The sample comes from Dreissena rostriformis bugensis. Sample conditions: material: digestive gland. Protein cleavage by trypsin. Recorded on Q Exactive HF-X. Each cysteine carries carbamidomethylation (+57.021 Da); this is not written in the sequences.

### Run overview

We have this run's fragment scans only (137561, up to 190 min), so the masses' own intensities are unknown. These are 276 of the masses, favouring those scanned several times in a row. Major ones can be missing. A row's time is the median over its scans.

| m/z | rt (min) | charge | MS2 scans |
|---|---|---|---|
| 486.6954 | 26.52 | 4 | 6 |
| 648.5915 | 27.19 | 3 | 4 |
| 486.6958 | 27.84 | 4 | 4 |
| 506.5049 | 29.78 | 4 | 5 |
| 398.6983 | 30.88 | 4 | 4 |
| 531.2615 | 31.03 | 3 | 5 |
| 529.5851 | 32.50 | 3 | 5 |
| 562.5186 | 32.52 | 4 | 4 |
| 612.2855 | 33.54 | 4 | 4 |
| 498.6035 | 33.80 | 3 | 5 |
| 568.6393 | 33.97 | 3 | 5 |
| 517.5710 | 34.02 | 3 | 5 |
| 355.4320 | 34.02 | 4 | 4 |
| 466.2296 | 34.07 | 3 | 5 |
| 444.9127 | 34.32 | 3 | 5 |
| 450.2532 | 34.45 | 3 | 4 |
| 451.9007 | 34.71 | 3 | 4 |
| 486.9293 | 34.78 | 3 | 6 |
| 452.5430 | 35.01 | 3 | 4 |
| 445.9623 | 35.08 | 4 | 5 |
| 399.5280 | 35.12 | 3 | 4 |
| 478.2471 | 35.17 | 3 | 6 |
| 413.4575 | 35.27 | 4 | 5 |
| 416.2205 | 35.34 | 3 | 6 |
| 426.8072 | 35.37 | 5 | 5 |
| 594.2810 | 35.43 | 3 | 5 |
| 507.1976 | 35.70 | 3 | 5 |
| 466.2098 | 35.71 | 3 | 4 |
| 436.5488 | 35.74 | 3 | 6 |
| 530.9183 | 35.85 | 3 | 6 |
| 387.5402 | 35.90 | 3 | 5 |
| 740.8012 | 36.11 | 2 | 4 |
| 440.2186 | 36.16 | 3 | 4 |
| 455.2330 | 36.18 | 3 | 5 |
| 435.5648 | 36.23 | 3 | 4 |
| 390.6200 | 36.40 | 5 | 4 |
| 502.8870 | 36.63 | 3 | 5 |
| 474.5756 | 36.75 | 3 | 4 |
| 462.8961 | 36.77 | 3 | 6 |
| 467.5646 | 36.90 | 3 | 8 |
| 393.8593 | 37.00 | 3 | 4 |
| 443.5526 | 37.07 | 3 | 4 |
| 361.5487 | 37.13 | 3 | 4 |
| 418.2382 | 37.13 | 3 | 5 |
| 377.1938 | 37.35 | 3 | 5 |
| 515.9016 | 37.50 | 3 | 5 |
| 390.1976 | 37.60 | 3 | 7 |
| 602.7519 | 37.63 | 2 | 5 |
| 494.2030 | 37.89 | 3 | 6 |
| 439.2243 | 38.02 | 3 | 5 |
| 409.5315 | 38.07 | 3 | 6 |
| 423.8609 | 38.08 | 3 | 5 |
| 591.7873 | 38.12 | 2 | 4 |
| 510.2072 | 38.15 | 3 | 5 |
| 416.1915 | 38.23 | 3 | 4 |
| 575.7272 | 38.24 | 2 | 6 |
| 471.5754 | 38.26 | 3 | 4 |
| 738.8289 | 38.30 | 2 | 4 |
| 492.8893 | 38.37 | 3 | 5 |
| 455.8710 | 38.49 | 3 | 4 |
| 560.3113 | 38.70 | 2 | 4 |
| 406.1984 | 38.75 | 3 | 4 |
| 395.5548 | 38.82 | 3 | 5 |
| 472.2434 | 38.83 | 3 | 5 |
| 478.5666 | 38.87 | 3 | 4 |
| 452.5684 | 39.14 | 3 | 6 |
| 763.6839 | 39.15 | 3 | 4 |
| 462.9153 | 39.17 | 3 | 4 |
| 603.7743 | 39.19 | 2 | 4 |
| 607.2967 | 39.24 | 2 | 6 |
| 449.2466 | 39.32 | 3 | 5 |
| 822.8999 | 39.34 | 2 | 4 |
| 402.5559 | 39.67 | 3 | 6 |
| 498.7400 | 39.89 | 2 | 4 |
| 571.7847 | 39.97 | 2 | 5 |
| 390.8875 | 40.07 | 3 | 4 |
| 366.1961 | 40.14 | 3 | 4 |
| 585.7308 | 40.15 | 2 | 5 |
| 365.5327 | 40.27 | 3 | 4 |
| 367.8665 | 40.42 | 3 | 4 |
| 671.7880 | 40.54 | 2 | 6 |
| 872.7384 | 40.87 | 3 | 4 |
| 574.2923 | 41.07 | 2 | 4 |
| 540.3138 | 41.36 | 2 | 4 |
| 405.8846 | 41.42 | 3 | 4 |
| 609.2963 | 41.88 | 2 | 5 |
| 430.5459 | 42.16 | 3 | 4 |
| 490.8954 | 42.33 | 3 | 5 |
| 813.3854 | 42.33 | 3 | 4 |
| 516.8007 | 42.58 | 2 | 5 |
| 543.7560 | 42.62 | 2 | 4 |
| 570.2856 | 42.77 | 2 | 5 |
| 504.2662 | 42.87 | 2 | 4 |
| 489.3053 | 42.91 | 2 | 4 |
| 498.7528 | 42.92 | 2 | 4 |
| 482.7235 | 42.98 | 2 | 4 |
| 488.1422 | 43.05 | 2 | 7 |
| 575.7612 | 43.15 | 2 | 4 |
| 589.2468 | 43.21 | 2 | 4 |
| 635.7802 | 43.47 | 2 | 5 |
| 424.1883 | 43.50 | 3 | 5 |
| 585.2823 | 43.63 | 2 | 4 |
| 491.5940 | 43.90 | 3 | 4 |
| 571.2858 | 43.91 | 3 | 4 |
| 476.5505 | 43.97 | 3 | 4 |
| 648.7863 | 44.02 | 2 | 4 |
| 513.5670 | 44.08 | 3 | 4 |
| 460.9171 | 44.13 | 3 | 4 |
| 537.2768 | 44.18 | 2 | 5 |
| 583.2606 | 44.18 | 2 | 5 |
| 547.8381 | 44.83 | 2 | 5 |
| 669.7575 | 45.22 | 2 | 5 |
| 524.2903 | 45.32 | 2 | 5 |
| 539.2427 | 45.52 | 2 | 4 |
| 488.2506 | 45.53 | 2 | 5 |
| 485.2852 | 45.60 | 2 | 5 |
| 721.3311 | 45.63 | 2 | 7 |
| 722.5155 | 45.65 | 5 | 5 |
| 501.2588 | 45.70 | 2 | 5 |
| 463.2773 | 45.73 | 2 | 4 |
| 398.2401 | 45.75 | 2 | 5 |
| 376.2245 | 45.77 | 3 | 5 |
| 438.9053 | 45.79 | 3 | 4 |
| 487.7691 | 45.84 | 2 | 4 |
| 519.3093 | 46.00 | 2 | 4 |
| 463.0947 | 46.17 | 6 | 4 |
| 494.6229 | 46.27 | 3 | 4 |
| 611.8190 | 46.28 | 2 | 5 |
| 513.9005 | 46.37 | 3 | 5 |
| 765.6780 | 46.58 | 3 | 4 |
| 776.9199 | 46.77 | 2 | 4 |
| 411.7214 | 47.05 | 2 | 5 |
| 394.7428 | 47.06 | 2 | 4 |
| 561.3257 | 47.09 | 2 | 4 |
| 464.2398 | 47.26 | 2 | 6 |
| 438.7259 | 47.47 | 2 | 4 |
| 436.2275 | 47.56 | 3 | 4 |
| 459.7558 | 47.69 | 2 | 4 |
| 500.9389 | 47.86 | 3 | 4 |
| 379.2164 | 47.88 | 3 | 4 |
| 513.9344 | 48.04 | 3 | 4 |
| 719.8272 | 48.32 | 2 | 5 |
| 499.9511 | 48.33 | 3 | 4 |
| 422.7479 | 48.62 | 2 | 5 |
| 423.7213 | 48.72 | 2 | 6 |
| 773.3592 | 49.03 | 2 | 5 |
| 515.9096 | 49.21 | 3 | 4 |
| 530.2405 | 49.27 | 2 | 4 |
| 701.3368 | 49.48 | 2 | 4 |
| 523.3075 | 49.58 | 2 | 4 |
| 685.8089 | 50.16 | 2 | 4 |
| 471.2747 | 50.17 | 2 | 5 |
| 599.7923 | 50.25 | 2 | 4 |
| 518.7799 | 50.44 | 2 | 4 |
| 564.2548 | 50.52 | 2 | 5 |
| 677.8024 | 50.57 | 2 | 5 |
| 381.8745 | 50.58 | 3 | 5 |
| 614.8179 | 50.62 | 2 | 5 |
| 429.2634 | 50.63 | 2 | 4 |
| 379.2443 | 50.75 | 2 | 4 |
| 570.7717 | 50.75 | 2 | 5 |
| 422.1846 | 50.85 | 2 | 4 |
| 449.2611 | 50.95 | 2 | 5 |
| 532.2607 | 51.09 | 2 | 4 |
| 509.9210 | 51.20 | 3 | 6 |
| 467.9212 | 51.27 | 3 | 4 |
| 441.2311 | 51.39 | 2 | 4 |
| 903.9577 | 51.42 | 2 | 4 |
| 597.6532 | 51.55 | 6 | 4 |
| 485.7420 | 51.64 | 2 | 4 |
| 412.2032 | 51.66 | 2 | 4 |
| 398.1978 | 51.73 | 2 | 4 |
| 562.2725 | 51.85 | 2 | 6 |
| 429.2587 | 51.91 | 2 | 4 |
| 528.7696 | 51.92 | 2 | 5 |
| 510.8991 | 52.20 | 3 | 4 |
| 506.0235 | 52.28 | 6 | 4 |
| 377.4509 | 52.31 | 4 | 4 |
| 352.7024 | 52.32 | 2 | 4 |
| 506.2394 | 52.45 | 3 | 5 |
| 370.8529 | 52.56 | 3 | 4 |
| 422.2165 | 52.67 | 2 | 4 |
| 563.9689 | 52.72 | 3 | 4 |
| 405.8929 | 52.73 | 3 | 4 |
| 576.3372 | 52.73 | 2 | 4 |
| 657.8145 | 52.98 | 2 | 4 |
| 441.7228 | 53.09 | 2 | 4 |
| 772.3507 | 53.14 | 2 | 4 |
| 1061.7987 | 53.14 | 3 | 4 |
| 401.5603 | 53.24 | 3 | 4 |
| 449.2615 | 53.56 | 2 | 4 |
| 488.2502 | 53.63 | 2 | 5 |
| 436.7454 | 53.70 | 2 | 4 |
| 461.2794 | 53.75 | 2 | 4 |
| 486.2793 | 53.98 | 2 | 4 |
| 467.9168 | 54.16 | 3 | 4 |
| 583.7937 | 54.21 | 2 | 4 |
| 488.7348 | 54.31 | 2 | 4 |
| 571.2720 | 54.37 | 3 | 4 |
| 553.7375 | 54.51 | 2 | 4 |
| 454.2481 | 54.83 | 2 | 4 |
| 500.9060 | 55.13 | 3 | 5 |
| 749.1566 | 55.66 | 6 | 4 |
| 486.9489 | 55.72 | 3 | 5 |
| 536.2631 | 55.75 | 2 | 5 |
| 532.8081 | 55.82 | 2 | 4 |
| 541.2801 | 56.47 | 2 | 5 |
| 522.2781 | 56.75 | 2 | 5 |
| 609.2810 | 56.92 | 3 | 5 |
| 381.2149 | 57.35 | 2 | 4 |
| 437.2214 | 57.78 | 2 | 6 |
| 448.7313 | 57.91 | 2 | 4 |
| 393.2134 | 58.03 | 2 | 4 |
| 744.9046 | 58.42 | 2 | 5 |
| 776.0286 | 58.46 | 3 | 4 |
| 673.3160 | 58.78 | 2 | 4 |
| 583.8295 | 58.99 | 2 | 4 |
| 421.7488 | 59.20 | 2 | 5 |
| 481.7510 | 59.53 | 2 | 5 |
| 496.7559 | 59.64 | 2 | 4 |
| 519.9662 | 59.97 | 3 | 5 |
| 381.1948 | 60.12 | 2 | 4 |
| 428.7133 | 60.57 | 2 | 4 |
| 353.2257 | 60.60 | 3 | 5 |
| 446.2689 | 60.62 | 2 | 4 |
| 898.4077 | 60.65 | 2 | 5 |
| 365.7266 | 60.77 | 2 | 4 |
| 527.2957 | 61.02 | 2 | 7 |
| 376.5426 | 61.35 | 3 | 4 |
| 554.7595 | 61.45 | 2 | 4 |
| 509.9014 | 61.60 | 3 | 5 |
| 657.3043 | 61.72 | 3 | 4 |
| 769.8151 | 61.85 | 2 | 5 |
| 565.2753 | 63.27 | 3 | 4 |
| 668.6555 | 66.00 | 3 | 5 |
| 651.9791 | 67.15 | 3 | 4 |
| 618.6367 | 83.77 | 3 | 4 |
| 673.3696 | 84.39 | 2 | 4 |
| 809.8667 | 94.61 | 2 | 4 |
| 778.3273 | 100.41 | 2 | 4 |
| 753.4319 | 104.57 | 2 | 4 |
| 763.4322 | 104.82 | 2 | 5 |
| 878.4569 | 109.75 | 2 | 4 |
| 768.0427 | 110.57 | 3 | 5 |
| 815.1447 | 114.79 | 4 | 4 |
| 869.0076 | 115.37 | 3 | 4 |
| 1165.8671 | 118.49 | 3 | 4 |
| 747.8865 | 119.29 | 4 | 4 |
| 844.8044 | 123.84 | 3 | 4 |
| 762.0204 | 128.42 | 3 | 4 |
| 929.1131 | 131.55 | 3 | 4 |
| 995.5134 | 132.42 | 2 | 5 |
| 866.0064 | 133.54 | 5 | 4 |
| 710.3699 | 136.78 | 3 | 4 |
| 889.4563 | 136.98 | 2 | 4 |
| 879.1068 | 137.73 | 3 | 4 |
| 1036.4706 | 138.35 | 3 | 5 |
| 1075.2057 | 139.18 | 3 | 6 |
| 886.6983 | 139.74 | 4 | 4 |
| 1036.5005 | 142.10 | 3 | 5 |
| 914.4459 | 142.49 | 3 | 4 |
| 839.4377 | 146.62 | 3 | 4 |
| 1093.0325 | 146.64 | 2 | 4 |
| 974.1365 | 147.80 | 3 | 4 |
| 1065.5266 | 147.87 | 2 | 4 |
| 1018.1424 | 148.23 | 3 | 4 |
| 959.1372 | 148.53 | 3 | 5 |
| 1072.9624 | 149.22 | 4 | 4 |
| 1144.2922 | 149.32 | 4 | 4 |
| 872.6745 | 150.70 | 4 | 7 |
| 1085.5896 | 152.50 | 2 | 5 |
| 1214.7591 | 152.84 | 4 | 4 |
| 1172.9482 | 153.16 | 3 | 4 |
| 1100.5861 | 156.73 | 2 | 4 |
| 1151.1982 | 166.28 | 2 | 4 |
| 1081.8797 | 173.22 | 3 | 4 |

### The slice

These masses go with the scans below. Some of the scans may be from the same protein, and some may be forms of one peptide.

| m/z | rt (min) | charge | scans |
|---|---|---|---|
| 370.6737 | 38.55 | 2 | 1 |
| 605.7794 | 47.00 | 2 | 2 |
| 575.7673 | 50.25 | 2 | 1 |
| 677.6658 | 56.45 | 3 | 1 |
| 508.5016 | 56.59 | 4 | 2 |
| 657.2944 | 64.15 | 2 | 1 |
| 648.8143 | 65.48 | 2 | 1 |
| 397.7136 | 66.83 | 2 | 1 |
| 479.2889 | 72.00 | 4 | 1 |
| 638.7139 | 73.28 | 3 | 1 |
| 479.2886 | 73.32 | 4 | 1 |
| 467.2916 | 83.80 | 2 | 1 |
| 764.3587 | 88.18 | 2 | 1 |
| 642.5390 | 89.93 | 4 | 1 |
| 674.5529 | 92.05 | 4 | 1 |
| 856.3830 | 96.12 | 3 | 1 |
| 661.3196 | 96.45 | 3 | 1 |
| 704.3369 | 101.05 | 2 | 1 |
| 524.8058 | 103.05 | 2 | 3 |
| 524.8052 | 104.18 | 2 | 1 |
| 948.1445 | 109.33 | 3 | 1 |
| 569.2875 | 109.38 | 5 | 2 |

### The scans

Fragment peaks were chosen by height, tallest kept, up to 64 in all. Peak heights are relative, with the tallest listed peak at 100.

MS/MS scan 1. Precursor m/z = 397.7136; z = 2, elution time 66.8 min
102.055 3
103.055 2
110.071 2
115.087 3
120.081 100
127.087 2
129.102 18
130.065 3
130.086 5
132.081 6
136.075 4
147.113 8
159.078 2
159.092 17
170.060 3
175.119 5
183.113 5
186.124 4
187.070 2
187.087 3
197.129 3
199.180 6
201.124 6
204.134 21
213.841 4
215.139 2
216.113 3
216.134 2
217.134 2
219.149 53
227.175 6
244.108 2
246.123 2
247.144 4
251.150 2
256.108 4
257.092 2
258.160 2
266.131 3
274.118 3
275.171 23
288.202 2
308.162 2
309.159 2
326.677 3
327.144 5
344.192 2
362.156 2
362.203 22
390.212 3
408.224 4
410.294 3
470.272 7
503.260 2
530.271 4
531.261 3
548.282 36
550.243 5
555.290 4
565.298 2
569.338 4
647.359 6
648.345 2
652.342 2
Explained peaks: y1 147.113, y2 204.134, y3 275.171, y4 362.203, y5 548.282, b2 247.144, y1-H2O 129.102, y1-NH3 130.086, y2-H2O 186.124, y4-H2O 344.192, y5-H2O 530.271, y5-NH3 531.261, y5-NH3^2 266.131, a2 219.149, int SA 159.078, int WS-CO 246.123, int WS-H2O 256.108, int WS 274.118, F immonium 120.081, W immonium 159.092
First choice: FVWSAGK - very strong, 99%

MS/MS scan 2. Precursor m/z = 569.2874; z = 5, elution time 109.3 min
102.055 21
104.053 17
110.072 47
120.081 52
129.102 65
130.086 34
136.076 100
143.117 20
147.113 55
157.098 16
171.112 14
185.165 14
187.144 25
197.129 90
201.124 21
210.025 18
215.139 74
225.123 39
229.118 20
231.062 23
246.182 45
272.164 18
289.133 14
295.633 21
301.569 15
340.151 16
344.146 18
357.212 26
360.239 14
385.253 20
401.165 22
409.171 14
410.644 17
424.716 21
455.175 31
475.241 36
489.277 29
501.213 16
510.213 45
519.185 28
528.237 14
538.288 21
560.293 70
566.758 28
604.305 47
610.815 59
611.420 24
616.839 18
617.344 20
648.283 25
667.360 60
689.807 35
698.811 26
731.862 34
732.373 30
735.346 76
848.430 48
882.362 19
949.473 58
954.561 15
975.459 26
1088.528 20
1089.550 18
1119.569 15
Explained peaks: y1 147.113, y2 246.182, y4 538.288, y10^2 610.815, y11^2 667.360, b2 289.133, b4 519.185, b7 882.362, b8^2 510.213, b9^2 566.758, b10^2 648.283, b11^2 698.811, b18^2 1088.528, y1-H2O 129.102, y1-NH3 130.086, y3-H2O 357.212, y8-H2O 975.459, b8-H2O^2 501.213, b11-H2O^2 689.807, E immonium 102.055, H immonium 110.072, Y immonium 136.076
First choice: CKDDVYTHLYTLIVKPDNT[Formyl]YEVK - moderate, 75% or CKDDVYTHLYTLIVK[Formyl]PDNTYEVK - very weak, 5%

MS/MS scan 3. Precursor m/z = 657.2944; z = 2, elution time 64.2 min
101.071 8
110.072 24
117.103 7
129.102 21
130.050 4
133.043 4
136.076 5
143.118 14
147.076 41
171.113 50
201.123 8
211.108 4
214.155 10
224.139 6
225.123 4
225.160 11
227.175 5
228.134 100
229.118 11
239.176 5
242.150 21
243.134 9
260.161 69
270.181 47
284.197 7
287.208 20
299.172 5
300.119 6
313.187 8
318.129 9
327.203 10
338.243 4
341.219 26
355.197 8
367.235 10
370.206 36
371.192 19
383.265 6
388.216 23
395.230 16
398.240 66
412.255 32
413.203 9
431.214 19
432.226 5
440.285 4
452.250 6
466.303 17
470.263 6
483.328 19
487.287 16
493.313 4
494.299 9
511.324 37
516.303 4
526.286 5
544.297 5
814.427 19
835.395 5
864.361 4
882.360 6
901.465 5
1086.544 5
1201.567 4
Explained peaks: nothing assigned
First choice: no peptide assigned

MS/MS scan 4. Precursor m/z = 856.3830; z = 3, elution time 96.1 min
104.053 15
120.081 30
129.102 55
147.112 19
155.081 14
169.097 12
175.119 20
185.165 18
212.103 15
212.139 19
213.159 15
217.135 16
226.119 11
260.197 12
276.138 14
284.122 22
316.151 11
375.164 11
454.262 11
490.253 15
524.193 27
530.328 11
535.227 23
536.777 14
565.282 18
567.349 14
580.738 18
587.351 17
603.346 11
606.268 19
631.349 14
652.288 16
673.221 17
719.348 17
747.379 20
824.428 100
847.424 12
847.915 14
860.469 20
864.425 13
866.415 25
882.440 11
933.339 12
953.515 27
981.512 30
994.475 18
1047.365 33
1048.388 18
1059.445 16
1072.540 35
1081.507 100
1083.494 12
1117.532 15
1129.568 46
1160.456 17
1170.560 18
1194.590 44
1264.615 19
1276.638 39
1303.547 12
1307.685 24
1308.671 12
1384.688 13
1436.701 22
Explained peaks: y1 147.112, y5 530.328, y6 587.351, y7 747.379, y8 860.469, y10 1072.540, y10^2 536.777, y11 1129.568, y11^2 565.282, y12 1276.638, y1-H2O 129.102, int GPG 212.103, M immonium 104.053, F immonium 120.081
First choice: EMHGESPYN[Deamidated]IMFGPDICGPGTKK with an M+1 precursor - strong, 85% or EMHGESPYNIMFGPDICGPGTKK with an M+2 precursor - very weak, 5%

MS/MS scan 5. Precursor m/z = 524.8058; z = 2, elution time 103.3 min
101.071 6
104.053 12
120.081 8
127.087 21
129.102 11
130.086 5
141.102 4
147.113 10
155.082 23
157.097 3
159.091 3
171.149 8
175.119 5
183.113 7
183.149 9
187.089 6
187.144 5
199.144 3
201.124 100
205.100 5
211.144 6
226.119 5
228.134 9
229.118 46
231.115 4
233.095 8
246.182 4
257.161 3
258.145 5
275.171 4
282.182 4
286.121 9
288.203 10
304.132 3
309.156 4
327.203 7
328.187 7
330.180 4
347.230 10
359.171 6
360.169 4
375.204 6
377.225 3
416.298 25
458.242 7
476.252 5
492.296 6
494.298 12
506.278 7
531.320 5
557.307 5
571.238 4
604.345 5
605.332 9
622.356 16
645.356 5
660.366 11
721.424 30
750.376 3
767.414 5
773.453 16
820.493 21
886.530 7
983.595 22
Explained peaks: y1 147.113, y2 246.182, y3 347.230, y4 494.298, y5 622.356, y6 721.424, y7 820.493, b2 229.118, b3 328.187, y1-H2O 129.102, y1-NH3 130.086, y5-H2O 604.345, y5-NH3 605.332, a2 201.124, int VV-CO 171.149, int VV 199.144, int VQ 228.134, int VVQ 327.203, int VQF 375.204, int VQFT 476.252, Q immonium 101.071, F immonium 120.081
First choice: DLVVQFTVK - very strong, 99%

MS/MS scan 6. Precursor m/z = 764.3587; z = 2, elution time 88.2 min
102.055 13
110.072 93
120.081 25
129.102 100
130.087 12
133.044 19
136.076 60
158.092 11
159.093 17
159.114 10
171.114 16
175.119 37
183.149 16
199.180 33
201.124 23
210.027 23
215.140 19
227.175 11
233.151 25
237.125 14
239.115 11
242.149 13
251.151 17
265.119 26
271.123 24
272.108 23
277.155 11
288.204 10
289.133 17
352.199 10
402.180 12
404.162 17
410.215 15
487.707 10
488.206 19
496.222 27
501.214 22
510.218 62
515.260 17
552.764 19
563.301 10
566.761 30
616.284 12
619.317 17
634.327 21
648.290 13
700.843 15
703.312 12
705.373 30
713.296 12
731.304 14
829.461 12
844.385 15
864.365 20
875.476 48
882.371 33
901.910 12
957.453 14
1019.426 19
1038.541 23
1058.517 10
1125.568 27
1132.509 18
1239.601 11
Explained peaks: y2 233.151, y10 1239.601, b2 289.133, b3 404.162, b7 882.371, b8 1019.426, b8^2 510.218, b9 1132.509, b9^2 566.761, b10^2 648.290, y2-H2O 215.140, b2-H2O 271.123, b2-NH3 272.108, b7-H2O 864.365, b8-H2O^2 501.214, a1 133.044, int THL 352.199, int YTH 402.180, int YTHL 515.260, H immonium 110.072, Y immonium 136.076
First choice: CKDDVYTHLYTL - very strong, 98%

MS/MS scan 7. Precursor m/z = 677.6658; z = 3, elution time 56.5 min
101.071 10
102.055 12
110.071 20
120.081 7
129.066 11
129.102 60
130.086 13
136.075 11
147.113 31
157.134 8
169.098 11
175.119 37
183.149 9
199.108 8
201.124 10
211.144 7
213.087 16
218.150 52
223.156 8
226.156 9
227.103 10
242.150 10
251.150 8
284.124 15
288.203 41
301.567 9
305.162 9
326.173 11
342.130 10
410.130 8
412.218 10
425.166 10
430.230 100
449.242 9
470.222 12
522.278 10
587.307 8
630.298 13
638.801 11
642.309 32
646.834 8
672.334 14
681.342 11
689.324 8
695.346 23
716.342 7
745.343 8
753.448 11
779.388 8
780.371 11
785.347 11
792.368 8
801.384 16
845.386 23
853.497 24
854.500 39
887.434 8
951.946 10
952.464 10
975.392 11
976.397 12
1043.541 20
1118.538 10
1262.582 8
Explained peaks: y1 147.113, y2 218.150, y4 430.230, y6 642.309, y10 1118.538, y16^2 951.946, b2 226.156, b4 470.222, b6 785.347, b10^2 638.801, b11^2 695.346, b13^2 801.384, y1-H2O 129.102, y1-NH3 130.086, y2-NH3 201.124, y4-H2O 412.218, b3-H2O^2 169.098, b4-NH3^2 227.103, int IP-CO 183.149, int IP 211.144, int PD 213.087, int HI-CO 223.156, int HI 251.150, int PDA 284.124, int IPD 326.173, int PED 342.130, int PDPD 425.166, int PEHIPD 689.324, E immonium 102.055, H immonium 110.071
First choice: KPEDWEKPEHIPDPDAK - very strong, 99%

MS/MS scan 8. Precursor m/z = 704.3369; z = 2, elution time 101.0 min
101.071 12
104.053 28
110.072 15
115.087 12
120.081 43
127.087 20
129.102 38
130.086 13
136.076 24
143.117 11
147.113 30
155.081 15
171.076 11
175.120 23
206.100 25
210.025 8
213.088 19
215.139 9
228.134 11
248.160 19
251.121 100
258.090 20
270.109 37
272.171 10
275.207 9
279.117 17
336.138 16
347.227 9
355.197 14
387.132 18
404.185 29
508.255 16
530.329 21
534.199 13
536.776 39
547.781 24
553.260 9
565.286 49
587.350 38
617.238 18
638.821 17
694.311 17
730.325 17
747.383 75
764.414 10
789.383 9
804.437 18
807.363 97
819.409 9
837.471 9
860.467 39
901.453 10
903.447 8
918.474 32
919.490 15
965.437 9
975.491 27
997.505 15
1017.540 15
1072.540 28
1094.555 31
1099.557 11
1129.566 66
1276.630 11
Explained peaks: y1 147.113, y2 275.207, y5 530.329, y6 587.350, y7 747.383, y8 860.467, y9 975.491, y10 1072.540, y10^2 536.776, y11 1129.566, y11^2 565.286, y12 1276.630, y12^2 638.821, b2 279.117, b3 336.138, y1-H2O 129.102, y1-NH3 130.086, a2 251.121, int GP-CO 127.087, int GP 155.081, int PD 213.088, int GPD 270.109, M immonium 104.053, F immonium 120.081
First choice: MFGPDICGPGTKK - very strong, 99%

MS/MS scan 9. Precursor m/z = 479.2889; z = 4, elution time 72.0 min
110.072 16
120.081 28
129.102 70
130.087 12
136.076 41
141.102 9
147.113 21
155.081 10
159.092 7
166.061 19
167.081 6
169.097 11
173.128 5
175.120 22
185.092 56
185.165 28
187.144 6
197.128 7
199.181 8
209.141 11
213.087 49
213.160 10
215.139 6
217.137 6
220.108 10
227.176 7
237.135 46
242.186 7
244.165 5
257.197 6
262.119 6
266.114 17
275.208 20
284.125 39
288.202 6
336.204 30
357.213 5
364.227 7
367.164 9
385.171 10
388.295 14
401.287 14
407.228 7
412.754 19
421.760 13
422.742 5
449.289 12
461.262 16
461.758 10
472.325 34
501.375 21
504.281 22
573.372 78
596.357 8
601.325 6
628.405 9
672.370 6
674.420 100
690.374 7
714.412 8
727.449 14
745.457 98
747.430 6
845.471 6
Explained peaks: nothing assigned
First choice: unidentified

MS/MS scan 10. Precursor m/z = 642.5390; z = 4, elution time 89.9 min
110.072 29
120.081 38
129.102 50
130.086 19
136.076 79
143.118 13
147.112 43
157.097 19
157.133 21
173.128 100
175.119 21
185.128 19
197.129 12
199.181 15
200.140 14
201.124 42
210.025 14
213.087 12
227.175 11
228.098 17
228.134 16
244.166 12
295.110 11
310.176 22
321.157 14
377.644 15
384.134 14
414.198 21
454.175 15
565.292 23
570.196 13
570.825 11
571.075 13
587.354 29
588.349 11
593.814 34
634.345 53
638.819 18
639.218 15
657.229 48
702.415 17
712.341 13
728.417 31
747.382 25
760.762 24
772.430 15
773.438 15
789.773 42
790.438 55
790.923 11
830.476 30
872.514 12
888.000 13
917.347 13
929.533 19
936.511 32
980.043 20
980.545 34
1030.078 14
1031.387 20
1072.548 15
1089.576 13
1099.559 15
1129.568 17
Explained peaks: y1 147.112, y6 587.354, y7 747.382, y10 1072.548, y11 1129.568, y11^2 565.292, y12^2 638.819, y1-H2O 129.102, y1-NH3 130.086, H immonium 110.072, F immonium 120.081, Y immonium 136.076
First choice: EMHGESPYN[Deamidated]IMFGPDICGPGTKK with an M+1 precursor - moderate, 80% or EMHGESPYNIMFGPDICGPGTKK with an M+2 precursor - very weak, 5%

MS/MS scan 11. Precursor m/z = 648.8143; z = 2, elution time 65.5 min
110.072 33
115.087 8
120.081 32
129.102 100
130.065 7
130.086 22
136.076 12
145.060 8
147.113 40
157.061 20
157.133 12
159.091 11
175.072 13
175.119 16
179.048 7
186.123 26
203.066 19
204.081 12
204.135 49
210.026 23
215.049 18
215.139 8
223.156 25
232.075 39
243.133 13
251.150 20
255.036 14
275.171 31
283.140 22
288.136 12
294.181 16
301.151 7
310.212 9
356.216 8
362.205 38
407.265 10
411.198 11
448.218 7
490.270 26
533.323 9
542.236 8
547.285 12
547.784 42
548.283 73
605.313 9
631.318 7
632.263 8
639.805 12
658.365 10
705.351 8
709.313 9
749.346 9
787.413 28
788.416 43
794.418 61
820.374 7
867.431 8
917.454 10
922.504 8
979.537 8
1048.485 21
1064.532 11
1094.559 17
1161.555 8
Against scan 1, the neutral mass is about 502.20 Da heavier. Shared peaks include scan 1's y1, y2, y3, y4 and y5. Moved by the same mass: scan 1's b2 to 749.346 (b7 here).
Explained peaks: y1 147.113, y2 204.135, y3 275.171, y4 362.205, y5 548.283, y7 794.418, y8 922.504, y9 979.537, y9^2 490.270, y10 1094.559, y10^2 547.784, b2 203.066, b7 749.346, y1-H2O 129.102, y1-NH3 130.086, y2-H2O 186.123, b6-H2O 632.263, a2 175.072, precursor-H2O^2 639.805, int N[Deamidated]GK 301.151, int N[Deamidated]GKF 448.218, F immonium 120.081, W immonium 159.091
First choice: SDN[Deamidated]GKFVWSAGK - very strong, 99%

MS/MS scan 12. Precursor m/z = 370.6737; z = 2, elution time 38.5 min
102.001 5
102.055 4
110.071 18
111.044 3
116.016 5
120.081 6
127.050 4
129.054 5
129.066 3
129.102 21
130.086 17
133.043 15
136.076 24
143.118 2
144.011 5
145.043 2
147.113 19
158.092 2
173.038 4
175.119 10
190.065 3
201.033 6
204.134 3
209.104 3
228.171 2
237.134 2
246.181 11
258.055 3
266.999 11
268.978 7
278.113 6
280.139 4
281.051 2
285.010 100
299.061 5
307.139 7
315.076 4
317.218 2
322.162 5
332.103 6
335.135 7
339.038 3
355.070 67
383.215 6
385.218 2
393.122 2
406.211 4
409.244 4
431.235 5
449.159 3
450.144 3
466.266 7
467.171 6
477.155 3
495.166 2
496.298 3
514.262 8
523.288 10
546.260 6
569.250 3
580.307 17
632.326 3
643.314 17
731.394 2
Explained peaks: y1 147.113, y2 246.181, y3 409.244, y4 466.266, y5 523.288, y6 580.307, b4 332.103, b5 495.166, y1-H2O 129.102, y1-NH3 130.086, y2-H2O 228.171, b5-H2O 477.155, a1 133.043, a2 190.065, a5 467.171, int GGY 278.113, int GGGY 335.135, Y immonium 136.076
First choice: CGGGYVK - very strong, 99%

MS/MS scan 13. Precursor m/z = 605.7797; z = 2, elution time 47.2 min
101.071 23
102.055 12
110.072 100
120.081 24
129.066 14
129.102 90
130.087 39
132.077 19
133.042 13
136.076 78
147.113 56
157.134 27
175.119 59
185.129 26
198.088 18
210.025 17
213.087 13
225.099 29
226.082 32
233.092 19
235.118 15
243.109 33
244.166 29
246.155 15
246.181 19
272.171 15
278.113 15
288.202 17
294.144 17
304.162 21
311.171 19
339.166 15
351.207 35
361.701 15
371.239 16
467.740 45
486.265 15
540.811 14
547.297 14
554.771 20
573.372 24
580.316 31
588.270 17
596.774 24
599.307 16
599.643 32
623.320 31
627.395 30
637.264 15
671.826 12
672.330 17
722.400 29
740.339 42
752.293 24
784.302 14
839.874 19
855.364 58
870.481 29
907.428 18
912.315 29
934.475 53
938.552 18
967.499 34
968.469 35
Against scan 12, this peptide measures about 470.21 Da heavier. Shared peaks include scan 12's y1, y2 and y6.
Explained peaks: y1 147.113, y2 246.181, y6 580.316, y7 740.339, y8 855.364, b2 243.109, y1-H2O 129.102, y1-NH3 130.087, b2-H2O 225.099, b2-NH3 226.082, b3-NH3 339.166, b8-H2O 784.302, a1 101.071, precursor-H2O^2 596.774, int GGY 278.113, C(cam) immonium 133.042, Y immonium 136.076
First choice: QNIDCGGGYVK - very strong, 99%

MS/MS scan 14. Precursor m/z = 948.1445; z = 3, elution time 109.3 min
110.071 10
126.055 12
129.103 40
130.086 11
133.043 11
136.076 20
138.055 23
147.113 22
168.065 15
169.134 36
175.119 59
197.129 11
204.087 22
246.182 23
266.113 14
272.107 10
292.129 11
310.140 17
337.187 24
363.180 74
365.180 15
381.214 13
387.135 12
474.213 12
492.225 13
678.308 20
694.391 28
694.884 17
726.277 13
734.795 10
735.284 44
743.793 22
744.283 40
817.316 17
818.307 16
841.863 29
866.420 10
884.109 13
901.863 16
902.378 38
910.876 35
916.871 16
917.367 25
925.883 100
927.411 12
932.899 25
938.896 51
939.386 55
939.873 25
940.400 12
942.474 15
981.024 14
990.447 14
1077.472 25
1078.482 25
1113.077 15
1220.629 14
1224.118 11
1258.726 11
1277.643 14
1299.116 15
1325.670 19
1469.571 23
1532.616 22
Explained peaks: nothing assigned
First choice: unassigned

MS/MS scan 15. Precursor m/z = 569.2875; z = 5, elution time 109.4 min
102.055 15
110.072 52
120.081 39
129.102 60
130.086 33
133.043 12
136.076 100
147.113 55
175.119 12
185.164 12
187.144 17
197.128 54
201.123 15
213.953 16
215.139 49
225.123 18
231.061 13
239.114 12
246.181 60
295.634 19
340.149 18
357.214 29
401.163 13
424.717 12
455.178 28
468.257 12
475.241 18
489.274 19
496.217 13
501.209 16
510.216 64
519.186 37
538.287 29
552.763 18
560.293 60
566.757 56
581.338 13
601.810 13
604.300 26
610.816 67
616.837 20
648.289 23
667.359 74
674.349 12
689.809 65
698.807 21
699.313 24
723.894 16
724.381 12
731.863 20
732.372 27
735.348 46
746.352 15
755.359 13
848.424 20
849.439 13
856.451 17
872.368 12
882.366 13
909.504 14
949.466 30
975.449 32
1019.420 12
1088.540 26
Against scan 6, this peptide measures about 1314.70 Da heavier. Recurring here: that scan's b7, b8, b8^2, b9^2 and b10^2.
Explained peaks: y1 147.113, y2 246.181, y4 538.287, y10^2 610.816, y11^2 667.359, y12^2 723.894, b4 519.186, b7 882.366, b8 1019.420, b8^2 510.216, b9^2 566.757, b10^2 648.289, b11^2 698.807, b12^2 755.359, b18^2 1088.540, y1-H2O 129.102, y1-NH3 130.086, y3-H2O 357.214, y8-H2O 975.449, y9-NH3^2 552.763, y10-H2O^2 601.810, b8-H2O^2 501.209, b11-H2O^2 689.809, b12-H2O^2 746.352, a1 133.043, int TL-CO 187.144, int TL-H2O 197.128, int TL 215.139, int DD 231.061, int TH 239.114, E immonium 102.055, H immonium 110.072, Y immonium 136.076, b11^2+i 699.313
First choice: CKDDVYTHLYTLIVKPDNT[Formyl]YEVK - strong, 85%

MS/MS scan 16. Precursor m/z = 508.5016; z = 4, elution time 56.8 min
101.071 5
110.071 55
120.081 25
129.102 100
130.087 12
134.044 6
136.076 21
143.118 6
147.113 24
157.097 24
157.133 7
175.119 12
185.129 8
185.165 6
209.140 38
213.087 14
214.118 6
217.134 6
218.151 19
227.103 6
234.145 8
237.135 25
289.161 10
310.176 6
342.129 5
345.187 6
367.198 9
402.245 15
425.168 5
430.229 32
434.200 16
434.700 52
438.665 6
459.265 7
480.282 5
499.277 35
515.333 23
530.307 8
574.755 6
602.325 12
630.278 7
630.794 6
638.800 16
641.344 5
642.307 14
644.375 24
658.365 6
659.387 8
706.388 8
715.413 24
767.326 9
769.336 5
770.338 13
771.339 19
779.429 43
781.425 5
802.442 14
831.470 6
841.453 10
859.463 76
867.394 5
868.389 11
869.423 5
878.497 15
The same neutral mass as scan 7, in a different charge state and at about the same time. Recurring here: scan 7's b10^2, y1, y2, y4 and y6.
Explained peaks: y1 147.113, y2 218.151, y4 430.229, y6 642.307, b10^2 638.800, y1-H2O 129.102, y1-NH3 130.087, b4-NH3^2 227.103, H immonium 110.071
First choice: KPEDWEKPEHIPDPDAK - strong, 90%

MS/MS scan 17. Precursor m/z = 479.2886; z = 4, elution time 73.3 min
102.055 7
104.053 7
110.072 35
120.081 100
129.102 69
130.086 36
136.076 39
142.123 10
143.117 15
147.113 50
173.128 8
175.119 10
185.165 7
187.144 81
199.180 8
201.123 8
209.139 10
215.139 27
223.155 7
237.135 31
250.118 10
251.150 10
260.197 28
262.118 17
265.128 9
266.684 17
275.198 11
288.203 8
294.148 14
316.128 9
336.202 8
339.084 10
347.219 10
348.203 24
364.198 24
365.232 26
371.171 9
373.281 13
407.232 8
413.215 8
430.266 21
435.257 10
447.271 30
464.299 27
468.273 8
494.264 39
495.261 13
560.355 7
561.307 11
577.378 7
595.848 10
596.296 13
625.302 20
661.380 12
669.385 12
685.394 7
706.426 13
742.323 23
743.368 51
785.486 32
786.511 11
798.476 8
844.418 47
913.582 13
Explained peaks: nothing assigned
First choice: unassigned

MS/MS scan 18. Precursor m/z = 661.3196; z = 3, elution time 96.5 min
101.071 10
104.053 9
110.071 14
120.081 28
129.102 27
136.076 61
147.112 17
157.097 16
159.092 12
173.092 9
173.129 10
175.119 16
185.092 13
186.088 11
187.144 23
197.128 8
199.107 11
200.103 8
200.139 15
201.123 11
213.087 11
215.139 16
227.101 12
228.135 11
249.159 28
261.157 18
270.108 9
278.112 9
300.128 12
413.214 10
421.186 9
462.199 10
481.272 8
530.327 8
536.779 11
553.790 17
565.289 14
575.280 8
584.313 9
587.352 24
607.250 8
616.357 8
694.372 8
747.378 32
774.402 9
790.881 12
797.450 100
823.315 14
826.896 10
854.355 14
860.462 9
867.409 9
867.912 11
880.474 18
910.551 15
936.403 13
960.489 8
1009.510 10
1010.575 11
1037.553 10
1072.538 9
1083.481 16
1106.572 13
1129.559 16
Compared with scan 8, this peptide measures about 574.28 Da heavier. Shared peaks include that scan's y5, y6, y7, y8, y10, y10^2, y11 and y11^2.
Explained peaks: y1 147.112, y5 530.327, y6 587.352, y7 747.378, y8 860.462, y10 1072.538, y10^2 536.779, y11 1129.559, y11^2 565.289, b2 185.092, b4 462.199, b5 575.280, y1-H2O 129.102, a2 157.097, int GPD 270.108, M immonium 104.053, F immonium 120.081, Y immonium 136.076
First choice: SPYNIMFGPDICGPGTKK - very strong, 99%

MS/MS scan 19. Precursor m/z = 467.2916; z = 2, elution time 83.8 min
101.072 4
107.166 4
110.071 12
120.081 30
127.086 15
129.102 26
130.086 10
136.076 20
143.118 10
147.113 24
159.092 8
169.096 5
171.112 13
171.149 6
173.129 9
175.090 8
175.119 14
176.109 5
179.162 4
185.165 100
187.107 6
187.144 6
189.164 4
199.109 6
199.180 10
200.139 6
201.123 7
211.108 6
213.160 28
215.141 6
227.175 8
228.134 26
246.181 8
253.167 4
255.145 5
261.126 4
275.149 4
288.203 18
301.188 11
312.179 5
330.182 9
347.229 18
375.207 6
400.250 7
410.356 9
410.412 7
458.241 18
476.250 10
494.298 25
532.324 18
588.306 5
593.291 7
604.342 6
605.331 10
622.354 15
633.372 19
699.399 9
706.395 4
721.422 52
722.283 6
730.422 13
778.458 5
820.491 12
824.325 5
Compared with scan 5, the neutral mass is about 115.03 Da lighter. Shared peaks include that scan's y1, y2, y3, y4, y5, y6 and y7. Moved by the same mass: scan 5's b3 to 213.160 (b2 here).
Explained peaks: y1 147.113, y2 246.181, y3 347.229, y4 494.298, y5 622.354, y6 721.422, y7 820.491, b2 213.160, y1-H2O 129.102, y1-NH3 130.086, y5-H2O 604.342, y5-NH3 605.331, a2 185.165, int TV-CO 173.129, int VQ-CO 200.139, int TV 201.123, int VQ 228.134, int VQFT 476.250, Q immonium 101.072, F immonium 120.081
First choice: LVVQFTVK - very strong, 99%

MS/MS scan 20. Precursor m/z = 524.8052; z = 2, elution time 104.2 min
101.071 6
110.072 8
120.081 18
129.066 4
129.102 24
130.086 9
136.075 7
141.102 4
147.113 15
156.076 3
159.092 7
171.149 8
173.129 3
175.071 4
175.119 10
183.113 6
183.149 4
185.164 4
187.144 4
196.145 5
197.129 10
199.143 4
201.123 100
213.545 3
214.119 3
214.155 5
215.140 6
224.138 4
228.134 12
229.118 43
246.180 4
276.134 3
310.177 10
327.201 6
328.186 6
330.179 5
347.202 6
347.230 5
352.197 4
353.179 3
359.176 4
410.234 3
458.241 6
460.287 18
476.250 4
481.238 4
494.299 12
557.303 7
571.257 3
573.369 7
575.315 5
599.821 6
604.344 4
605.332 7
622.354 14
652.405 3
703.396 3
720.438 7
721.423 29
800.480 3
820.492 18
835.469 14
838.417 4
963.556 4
Same precursor as scan 5. The peaks in common include that scan's b3, y1, y2, y3, y4, y5, y6 and y7.
Explained peaks: y1 147.113, y2 246.180, y3 347.230, y4 494.299, y5 622.354, y6 721.423, y7 820.492, b2 229.118, b3 328.186, y1-H2O 129.102, y1-NH3 130.086, y5-H2O 604.344, y5-NH3 605.332, b3-H2O 310.177, a2 201.123, int VV-CO 171.149, int VV 199.143, int VQ 228.134, int QF 276.134, int VVQ 327.201, int VQFT 476.250, Q immonium 101.071, F immonium 120.081
First choice: DLVVQFTVK - very strong, 99%
Probably mixed in: QIQEIKDFLLTAR, 3+, precursor 525.63. Ions: y1 175.119, y3 347.202, y4 460.287, y5 573.369, y6 720.438, y7 835.469, y8 963.556

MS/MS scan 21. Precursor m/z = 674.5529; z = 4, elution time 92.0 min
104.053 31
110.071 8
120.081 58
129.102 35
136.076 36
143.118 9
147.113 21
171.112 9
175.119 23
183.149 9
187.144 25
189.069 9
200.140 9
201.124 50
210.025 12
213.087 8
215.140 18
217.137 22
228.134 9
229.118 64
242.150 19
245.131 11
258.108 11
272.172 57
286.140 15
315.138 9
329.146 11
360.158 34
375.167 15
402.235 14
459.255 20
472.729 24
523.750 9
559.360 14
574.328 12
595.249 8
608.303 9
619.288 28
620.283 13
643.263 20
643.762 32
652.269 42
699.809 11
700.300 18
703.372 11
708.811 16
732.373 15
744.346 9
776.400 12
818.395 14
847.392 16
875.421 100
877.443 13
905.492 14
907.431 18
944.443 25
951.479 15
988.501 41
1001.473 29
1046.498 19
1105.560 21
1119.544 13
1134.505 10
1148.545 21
Explained peaks: y1 147.113, y4 402.235, y5 459.255, y6 619.288, y7 732.373, y8 847.392, y9 944.443, y9^2 472.729, y10 1001.473, y11 1148.545, y1-H2O 129.102, b2-H2O^2 120.081, b11-NH3^2 643.263, b12-NH3^2 699.809, int N[Deamidated]IM 360.158, M immonium 104.053, H immonium 110.071, Y immonium 136.076, b11-NH3^2+i 643.762
First choice: QKEMHGESPYN[Deamidated]IMFGPDICGPGTK with an M+1 precursor - moderate, 75% or QKEMHGESPYNIMFGPDICGPGTK with an M+2 precursor - very weak, 5% or Q[Deamidated]KEMHGESPYNIMFGPDICGPGTK with an M+1 precursor - very weak, 5%

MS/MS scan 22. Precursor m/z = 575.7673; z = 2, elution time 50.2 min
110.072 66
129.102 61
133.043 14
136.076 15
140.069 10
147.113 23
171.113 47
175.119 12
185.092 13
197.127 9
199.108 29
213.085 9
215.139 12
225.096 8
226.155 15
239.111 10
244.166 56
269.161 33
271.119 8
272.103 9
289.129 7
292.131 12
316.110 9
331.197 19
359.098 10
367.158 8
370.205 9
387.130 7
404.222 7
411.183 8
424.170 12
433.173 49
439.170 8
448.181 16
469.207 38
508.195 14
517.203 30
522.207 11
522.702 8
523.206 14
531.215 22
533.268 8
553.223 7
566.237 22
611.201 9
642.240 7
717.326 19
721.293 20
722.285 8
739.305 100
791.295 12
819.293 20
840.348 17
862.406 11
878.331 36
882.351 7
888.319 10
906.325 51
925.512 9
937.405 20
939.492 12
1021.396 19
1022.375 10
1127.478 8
Compared with scan 6, the neutral mass is about 377.18 Da lighter. Recurring here: that scan's b2 and b7. Moved by the same mass: that scan's y10 to 862.406 (y7 here).
Explained peaks: y2 269.161, y3 370.205, y4 533.268, y7 862.406, b2 289.129, b7 882.351, b2-H2O 271.119, b2-NH3 272.103, b3-NH3 387.130, b7-NH3^2 433.173, a1 133.043, H immonium 110.072, Y immonium 136.076
First choice: CKDDVYTHL - strong, 90%

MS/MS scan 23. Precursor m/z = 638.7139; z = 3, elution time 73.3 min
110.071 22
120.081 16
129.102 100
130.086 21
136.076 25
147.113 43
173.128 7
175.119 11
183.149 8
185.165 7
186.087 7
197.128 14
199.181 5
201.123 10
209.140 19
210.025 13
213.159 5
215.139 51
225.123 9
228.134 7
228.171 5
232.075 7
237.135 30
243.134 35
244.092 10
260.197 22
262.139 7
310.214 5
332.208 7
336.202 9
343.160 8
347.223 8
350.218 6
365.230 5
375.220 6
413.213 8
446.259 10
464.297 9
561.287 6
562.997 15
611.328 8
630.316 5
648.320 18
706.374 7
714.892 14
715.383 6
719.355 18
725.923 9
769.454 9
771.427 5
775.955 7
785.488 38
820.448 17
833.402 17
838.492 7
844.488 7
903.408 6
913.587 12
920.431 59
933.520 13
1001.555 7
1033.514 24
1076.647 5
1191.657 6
Explained peaks: nothing assigned
First choice: unidentified

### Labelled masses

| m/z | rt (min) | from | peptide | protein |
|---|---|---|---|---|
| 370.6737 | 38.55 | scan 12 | CGGGYVK | Calreticulin (A0A9D4RI67) |
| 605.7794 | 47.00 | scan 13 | QNIDCGGGYVK | Calreticulin (A0A9D4RI67) |
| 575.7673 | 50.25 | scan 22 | CKDDVYTHL | Calreticulin (A0A9D4RI67) |
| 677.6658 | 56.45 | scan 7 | KPEDWEKPEHIPDPDAK | Calreticulin (A0A9D4RI67) |
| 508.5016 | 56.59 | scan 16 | KPEDWEKPEHIPDPDAK | Calreticulin (A0A9D4RI67) |
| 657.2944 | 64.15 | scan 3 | unknown | - |
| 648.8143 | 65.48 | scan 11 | SDN[Deamidated]GKFVWSAGK | Calreticulin (A0A9D4RI67) |
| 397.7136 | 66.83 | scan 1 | FVWSAGK | Calreticulin (A0A9D4RI67) |
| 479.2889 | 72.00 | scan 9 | unknown | - |
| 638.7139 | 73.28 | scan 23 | unknown | - |
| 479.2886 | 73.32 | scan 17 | unknown | - |
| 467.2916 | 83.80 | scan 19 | LVVQFTVK | Calreticulin (A0A9D4RI67) |
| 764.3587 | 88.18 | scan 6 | CKDDVYTHLYTL | Calreticulin (A0A9D4RI67) |
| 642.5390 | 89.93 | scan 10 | EMHGESPYN[Deamidated]IMFGPDICGPGTKK with an M+1 precursor (uncertain) | Calreticulin (A0A9D4RI67) |
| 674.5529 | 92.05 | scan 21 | QKEMHGESPYN[Deamidated]IMFGPDICGPGTK with an M+1 precursor (uncertain) | Calreticulin (A0A9D4RI67) |
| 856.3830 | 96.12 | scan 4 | EMHGESPYN[Deamidated]IMFGPDICGPGTKK with an M+1 precursor | Calreticulin (A0A9D4RI67) |
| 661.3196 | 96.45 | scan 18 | SPYNIMFGPDICGPGTKK | Calreticulin (A0A9D4RI67) |
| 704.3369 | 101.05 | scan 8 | MFGPDICGPGTKK | Calreticulin (A0A9D4RI67) |
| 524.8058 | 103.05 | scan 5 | DLVVQFTVK | Calreticulin (A0A9D4RI67) |
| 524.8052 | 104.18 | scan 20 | DLVVQFTVK | Calreticulin (A0A9D4RI67) |
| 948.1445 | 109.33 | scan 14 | unknown | - |
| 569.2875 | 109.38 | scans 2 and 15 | CKDDVYTHLYTLIVKPDNT[Formyl]YEVK | Calreticulin (A0A9D4RI67) |

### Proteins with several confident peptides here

- Scans 1, 2, 4, 5, 6, 7, 8, 10, 11, 12, 13, 15, 16, 18, 19, 20, 21 and 22: 14 peptides of Calreticulin (DPMN_030533, A0A9D4RI67, Dreissena polymorpha). These scans cover residues 45-56, 91-99, 102-112, 120-144, 164-186 and 233-249 of its 416 residues.